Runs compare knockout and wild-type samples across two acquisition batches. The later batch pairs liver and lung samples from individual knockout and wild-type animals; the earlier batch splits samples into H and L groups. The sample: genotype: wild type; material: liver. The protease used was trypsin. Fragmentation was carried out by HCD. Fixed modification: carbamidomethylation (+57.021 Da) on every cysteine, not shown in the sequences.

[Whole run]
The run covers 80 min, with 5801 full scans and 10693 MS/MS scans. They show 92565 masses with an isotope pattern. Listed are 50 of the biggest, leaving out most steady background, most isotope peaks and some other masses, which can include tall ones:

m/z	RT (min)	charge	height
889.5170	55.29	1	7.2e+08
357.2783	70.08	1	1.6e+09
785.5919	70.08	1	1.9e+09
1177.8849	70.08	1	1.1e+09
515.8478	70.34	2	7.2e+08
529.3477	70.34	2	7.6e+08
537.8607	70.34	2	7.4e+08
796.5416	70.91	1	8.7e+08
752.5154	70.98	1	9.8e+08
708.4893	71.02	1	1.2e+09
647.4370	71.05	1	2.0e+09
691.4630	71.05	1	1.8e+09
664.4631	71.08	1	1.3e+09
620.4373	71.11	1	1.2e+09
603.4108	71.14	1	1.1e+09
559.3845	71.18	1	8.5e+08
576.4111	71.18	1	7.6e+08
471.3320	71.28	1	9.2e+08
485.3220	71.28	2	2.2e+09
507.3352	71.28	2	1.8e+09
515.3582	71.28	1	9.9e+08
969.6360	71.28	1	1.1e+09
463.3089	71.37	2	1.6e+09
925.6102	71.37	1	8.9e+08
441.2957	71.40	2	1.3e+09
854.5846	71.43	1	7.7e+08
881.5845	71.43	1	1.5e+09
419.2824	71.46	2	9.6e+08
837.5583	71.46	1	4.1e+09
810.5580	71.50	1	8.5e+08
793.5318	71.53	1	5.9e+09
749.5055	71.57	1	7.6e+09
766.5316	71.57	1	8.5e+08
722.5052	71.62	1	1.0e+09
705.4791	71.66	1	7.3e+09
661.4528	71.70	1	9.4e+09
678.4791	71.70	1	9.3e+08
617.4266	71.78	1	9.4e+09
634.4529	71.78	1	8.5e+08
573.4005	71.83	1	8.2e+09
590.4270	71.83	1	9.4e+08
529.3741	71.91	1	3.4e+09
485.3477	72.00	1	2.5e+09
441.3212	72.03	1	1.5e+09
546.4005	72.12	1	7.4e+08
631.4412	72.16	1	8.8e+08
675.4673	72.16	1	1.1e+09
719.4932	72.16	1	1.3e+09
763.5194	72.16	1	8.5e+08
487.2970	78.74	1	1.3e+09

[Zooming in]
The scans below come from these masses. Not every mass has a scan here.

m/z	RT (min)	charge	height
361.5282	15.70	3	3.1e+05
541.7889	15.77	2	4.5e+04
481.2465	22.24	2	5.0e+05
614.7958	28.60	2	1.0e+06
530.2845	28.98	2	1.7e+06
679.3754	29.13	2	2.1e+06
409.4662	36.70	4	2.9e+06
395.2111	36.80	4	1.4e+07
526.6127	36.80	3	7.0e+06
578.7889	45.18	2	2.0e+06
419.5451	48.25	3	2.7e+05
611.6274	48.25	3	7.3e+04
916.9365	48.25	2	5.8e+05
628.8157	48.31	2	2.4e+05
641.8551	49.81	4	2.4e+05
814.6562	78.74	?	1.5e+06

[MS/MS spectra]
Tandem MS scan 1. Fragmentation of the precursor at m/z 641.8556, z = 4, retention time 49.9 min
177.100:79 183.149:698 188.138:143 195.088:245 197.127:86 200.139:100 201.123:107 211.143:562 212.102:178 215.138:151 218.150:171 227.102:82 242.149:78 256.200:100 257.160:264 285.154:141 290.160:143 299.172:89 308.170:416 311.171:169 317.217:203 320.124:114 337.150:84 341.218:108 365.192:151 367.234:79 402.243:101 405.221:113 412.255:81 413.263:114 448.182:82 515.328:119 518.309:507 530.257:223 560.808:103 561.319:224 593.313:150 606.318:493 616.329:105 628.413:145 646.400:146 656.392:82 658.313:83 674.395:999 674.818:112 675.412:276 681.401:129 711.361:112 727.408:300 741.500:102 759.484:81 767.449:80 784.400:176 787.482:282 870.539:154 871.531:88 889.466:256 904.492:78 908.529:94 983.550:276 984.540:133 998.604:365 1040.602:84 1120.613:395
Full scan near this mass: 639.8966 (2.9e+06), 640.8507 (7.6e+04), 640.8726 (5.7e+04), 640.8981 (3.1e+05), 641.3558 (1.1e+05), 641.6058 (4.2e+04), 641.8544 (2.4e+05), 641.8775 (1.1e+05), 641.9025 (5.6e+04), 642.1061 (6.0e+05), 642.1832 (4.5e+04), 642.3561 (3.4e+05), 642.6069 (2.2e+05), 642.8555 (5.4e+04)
Explained peaks: y2 = 218.150, y3 = 317.217, y6 = 681.401, y8 = 908.529, y10 = 1120.613, y10++ = 560.808, y14++ = 784.400, y16++ = 889.466, y16+++ = 593.313, b2 = 195.088, b3 = 308.170, b4 = 405.221, b5 = 518.309, b7 = 674.395, b8 = 787.482, y2-H2O = 200.139, y2-NH3 = 201.123, y11-NH3++ = 616.329, b3-H2O = 290.160, b7-H2O = 656.392, a7 = 646.400, a8 = 759.484, int. FGD = 320.124, int. INH = 365.192, int. PIVG = 367.234, int. FGDQ = 448.182, int. PLFGD = 530.257
Assignment: HGIPIVGIPLFGDQPDNINHIVAK
Estimated confidence: 0.99

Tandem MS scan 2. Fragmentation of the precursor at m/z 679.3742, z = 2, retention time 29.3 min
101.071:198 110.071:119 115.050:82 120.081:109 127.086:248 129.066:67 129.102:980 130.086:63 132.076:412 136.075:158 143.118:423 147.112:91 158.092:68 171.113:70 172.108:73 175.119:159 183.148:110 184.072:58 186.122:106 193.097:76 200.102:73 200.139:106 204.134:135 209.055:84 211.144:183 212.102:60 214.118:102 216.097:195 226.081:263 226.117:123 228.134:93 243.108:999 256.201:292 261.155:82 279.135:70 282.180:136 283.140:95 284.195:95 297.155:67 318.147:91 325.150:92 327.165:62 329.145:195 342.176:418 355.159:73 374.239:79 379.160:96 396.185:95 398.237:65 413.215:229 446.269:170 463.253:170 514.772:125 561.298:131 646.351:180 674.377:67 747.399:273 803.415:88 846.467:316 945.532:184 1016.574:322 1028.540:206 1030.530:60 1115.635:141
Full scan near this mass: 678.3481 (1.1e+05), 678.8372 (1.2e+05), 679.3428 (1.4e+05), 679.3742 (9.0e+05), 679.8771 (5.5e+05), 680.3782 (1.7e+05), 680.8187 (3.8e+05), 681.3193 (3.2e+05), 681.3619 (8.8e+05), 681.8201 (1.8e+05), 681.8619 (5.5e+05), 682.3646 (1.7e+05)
Explained peaks: y1 = 147.112, y2 = 204.134, y4 = 374.239, y8 = 646.351, y9 = 747.399, y10 = 846.467, y11 = 945.532, y12 = 1016.574, y13 = 1115.635, b2 = 243.108, b3 = 342.176, b4 = 413.215, y1-H2O = 129.102, y1-NH3 = 130.086, y2-H2O = 186.122, b2-NH3 = 226.081, b3-NH3 = 325.150, b4-NH3 = 396.185, int. TGG = 216.097, int. GIG = 228.134, int. QVAV = 398.237, Imm-Q = 101.071
Assignment: NQVAVVTGGGTGIGK
Estimated confidence: 0.99

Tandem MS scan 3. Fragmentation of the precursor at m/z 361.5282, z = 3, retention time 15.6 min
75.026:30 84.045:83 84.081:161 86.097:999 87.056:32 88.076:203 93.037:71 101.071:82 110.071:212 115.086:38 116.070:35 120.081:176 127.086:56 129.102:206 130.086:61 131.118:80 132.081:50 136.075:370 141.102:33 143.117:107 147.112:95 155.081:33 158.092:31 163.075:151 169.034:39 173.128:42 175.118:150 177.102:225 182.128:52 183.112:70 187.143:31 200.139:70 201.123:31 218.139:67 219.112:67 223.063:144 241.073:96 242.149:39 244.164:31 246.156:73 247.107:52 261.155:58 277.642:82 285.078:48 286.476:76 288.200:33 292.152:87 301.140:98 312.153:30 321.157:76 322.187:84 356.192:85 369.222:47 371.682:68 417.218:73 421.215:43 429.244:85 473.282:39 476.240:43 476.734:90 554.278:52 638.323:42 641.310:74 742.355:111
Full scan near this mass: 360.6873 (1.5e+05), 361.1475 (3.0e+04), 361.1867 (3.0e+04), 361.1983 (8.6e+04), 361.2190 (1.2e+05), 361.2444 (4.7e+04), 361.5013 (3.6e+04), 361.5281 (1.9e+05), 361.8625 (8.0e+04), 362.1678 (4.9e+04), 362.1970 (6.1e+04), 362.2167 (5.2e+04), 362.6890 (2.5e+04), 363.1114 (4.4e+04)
Explained peaks: y1 = 175.118, y3 = 417.218, y4 = 554.278, y4++ = 277.642, y5 = 641.310, y5++ = 321.157, y6 = 742.355, y6++ = 371.682, y7++ = 421.215, b2 = 242.149, y1-NH3 = 158.092, y5-H2O++ = 312.153, y8-H2O++ = 476.240, y8-NH3++ = 476.734, Imm-Q-NH3 = 84.045, Imm-L/I = 86.097, Imm-N = 87.056, Imm-Q = 101.071, Imm-H = 110.071
Assignment: IQVTSHQNR
Estimated confidence: 0.99

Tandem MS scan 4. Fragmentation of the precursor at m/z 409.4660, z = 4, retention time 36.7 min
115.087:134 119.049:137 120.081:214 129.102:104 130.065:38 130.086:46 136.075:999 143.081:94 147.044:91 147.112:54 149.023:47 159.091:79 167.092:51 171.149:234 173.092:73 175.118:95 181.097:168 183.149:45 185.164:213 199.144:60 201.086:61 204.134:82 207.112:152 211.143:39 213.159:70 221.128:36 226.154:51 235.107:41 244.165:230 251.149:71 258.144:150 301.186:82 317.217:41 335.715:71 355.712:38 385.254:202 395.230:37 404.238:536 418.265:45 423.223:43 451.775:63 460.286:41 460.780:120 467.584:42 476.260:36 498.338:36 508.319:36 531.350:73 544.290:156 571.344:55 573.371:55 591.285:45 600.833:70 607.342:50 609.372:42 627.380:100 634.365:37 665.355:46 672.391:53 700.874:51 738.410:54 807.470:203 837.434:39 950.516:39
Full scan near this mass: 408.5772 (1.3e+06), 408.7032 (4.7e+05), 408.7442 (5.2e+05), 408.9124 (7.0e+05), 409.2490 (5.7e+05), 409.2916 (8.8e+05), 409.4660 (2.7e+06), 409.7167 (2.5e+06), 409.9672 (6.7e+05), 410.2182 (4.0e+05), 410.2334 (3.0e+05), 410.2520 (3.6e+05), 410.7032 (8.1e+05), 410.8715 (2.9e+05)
Explained peaks: none made
Assignment: no reliable match

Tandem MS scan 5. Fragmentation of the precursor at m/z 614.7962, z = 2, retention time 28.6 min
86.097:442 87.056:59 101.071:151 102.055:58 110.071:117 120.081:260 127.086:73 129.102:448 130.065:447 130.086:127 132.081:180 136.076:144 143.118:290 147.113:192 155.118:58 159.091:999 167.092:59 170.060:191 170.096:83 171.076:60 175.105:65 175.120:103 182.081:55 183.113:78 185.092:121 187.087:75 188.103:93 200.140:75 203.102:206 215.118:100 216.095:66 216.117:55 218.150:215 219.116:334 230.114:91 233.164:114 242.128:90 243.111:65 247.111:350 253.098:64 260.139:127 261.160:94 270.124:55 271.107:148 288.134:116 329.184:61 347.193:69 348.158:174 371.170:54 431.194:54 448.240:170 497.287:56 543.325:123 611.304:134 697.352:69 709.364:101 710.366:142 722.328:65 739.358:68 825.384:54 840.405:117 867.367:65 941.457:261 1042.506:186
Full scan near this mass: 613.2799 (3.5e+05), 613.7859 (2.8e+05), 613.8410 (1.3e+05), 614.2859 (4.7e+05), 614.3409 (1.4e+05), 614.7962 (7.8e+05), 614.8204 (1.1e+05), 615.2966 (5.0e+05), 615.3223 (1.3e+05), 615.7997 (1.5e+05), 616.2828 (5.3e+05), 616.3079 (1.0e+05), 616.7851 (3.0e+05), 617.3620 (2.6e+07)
Explained peaks: y1 = 147.113, y2 = 218.150, y3 = 347.193, y4 = 448.240, y5 = 611.304, y6 = 739.358, y7 = 840.405, y8 = 941.457, y9 = 1042.506, b2 = 288.134, y1-H2O = 129.102, y1-NH3 = 130.086, y2-H2O = 200.140, y3-H2O = 329.184, y6-NH3 = 722.328, b2-H2O = 270.124, b3-H2O = 371.170, a2 = 260.139, Imm-Q = 101.071, Imm-E = 102.055, Imm-Y = 136.076, Imm-W = 159.091
Assignment: WTTTQYTEAK
Estimated confidence: 0.99

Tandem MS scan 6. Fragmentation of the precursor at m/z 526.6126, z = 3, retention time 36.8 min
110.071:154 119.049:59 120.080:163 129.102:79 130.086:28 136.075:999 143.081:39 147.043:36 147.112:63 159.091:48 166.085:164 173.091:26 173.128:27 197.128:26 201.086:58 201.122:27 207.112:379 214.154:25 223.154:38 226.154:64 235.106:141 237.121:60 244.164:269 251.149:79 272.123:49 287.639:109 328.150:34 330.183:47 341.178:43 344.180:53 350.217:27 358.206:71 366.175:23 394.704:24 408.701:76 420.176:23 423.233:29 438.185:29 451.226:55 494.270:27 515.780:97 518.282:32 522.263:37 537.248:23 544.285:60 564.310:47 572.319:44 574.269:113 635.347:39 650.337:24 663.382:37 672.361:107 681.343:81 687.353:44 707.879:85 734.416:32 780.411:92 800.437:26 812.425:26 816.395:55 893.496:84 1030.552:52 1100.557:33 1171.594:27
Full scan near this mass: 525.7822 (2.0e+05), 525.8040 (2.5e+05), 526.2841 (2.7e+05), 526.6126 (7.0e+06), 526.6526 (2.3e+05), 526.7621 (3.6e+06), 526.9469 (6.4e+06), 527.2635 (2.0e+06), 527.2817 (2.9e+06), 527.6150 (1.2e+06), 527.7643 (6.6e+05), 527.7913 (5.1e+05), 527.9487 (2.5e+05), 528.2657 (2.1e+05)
Explained peaks: y1 = 147.112, y2 = 244.164, y3 = 358.206, y4 = 544.285, y5 = 681.343, y5++ = 341.178, y6 = 780.411, y7 = 893.496, y8 = 1030.552, y8++ = 515.780, y9++ = 572.319, y11++ = 672.361, y12++ = 707.879, b2 = 235.106, y1-H2O = 129.102, y1-NH3 = 130.086, y2-H2O = 226.154, a2 = 207.112, int. AA = 143.081, int. AE-CO = 173.091, int. AE = 201.086, int. LH-CO = 223.154, int. LH = 251.149, int. AAE = 272.123, int. HLV = 350.217, int. HWN = 438.185, int. AELH = 451.226, Imm-H = 110.071, Imm-Y = 136.075, Imm-W = 159.091
Assignment: YAAELHLVHWNPK
Estimated confidence: 0.99

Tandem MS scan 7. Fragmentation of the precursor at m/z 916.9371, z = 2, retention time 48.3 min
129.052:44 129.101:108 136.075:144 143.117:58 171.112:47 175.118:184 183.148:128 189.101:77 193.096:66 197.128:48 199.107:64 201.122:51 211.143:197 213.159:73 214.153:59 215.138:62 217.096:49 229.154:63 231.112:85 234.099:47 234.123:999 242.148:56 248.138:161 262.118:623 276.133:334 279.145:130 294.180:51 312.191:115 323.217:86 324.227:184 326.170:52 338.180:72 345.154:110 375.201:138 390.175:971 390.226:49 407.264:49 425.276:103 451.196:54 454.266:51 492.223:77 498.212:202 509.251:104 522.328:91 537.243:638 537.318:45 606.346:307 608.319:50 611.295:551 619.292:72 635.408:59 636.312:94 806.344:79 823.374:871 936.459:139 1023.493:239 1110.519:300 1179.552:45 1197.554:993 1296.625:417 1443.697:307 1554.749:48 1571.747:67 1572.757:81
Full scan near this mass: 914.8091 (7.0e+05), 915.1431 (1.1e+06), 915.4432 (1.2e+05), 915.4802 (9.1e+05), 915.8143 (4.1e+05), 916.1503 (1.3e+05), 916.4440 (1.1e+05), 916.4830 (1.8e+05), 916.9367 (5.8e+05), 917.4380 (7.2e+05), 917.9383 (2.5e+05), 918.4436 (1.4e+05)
Explained peaks: y1 = 175.118, y2 = 338.180, y3 = 498.212, y4 = 611.295, y6 = 823.374, y7 = 936.459, y8 = 1023.493, y9 = 1110.519, y10 = 1197.554, y11 = 1296.625, y12 = 1443.697, y13 = 1571.747, b3 = 262.118, b4 = 390.175, b5 = 537.243, b6 = 636.312, y6-NH3 = 806.344, y10-H2O = 1179.552, b6-NH3 = 619.292, a3 = 234.123, a5 = 509.251, a6 = 608.319, int. LP-CO = 183.148, int. SL = 201.122, int. LP = 211.143, int. FQ-CO = 248.138, int. FQ = 276.133, int. LPD = 326.170, int. QFV = 375.201, Imm-Y = 136.075, y13 iso1 = 1572.757
Assignment: GGFQFVSSSLPDICYR
Estimated confidence: 0.99

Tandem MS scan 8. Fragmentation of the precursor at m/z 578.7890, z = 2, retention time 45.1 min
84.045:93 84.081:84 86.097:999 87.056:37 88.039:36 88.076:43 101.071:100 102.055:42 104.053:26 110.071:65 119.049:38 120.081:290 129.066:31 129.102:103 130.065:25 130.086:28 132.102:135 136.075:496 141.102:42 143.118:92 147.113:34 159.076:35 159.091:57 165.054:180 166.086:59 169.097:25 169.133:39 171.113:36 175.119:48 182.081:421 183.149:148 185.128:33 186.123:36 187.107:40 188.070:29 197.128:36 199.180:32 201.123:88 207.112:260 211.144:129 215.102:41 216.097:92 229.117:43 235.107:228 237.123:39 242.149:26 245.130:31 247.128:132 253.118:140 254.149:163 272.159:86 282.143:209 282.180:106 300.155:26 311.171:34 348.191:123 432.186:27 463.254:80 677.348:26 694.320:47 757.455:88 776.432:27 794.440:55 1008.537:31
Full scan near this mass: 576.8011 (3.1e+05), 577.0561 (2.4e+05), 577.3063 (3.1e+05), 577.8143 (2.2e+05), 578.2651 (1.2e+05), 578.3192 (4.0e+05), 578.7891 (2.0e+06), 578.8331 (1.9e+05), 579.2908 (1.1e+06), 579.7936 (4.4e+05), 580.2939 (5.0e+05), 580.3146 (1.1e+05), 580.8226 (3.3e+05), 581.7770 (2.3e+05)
Explained peaks: y1 = 182.081, y2 = 253.118, y4 = 463.254, b2 = 235.107, b3 = 348.191, b6 = 694.320, a2 = 207.112, int. PL-CO = 183.149, int. LA = 185.128, int. PL = 211.144, int. SQ = 216.097, int. LM = 245.130, int. PLA = 282.180, Imm-Q-NH3 = 84.045, Imm-L/I = 86.097, Imm-Q = 101.071, Imm-M = 104.053, Imm-Y = 136.075
Assignment: AYLMSQPLAY
Estimated confidence: 0.98

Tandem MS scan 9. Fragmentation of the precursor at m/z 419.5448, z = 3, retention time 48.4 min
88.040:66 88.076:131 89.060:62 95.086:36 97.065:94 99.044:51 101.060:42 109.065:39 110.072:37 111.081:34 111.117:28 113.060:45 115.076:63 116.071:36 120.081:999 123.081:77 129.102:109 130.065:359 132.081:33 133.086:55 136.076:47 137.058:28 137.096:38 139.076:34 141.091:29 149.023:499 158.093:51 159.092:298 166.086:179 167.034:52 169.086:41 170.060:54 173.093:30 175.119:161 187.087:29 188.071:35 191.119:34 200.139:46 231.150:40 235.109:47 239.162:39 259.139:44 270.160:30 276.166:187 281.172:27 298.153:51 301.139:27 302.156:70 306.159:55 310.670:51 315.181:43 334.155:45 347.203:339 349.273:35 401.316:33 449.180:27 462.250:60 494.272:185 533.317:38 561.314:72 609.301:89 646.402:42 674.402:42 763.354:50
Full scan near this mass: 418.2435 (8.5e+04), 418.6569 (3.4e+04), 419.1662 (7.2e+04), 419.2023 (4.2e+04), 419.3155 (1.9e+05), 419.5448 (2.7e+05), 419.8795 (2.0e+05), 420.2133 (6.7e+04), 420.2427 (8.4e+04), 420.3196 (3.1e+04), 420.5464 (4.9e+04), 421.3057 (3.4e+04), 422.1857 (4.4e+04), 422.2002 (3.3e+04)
Explained peaks: y1 = 175.119, y2 = 276.166, y3 = 347.203, y4 = 494.272, y5 = 609.301, b2 = 315.181, b2++ = 158.093, b3 = 462.250, b5 = 763.354, y2-NH3 = 259.139, b2-NH3 = 298.153, int. AT = 173.093, int. WF-CO = 306.159, int. WF = 334.155, int. FWD = 449.180, Imm-D = 88.040, Imm-F = 120.081, Imm-W = 159.092
Assignment: KWFWDFATR
Estimated confidence: 0.99

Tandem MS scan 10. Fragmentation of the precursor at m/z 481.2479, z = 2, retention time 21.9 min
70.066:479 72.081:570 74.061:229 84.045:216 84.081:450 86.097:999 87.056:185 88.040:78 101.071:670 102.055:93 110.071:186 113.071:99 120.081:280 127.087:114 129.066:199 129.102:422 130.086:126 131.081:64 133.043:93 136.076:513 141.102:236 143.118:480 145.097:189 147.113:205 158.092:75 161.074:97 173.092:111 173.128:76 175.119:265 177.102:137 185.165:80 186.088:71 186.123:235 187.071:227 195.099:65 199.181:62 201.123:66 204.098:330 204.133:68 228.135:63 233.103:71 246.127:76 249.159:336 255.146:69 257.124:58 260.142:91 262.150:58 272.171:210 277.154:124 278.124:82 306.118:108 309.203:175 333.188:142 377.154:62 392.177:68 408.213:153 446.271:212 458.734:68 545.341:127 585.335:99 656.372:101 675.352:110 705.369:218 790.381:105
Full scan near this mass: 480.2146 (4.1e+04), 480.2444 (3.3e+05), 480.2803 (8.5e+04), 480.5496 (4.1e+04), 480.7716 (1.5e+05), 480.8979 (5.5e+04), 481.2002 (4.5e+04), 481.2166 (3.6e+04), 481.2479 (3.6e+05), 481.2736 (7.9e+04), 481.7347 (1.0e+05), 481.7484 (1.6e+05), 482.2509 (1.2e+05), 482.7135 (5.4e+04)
Explained peaks: y1 = 175.119, y2 = 262.150, y3 = 333.188, y4 = 446.271, y5 = 545.341, y6 = 705.369, b2 = 129.066, b3 = 257.124, y1-NH3 = 158.092, y7-H2O++ = 408.213, a2 = 101.071, Imm-V = 72.081, Imm-Q-NH3 = 84.045, Imm-L/I = 86.097, Imm-C(cam) = 133.043
Assignment: GAQCVIASR
Estimated confidence: 0.99

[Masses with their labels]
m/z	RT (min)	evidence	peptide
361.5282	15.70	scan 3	IQVTSHQNR
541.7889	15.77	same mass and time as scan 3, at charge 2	IQVTSHQNR
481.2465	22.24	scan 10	GAQCVIASR
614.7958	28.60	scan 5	WTTTQYTEAK
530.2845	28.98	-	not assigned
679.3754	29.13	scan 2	NQVAVVTGGGTGIGK
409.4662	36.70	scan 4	not assigned
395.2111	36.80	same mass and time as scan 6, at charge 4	YAAELHLVHWNPK
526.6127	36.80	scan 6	YAAELHLVHWNPK
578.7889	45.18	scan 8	AYLMSQPLAY
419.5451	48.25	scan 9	KWFWDFATR
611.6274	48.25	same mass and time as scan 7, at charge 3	GGFQFVSSSLPDICYR
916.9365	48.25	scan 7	GGFQFVSSSLPDICYR
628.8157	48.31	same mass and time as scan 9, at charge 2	KWFWDFATR
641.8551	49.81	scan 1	HGIPIVGIPLFGDQPDNINHIVAK
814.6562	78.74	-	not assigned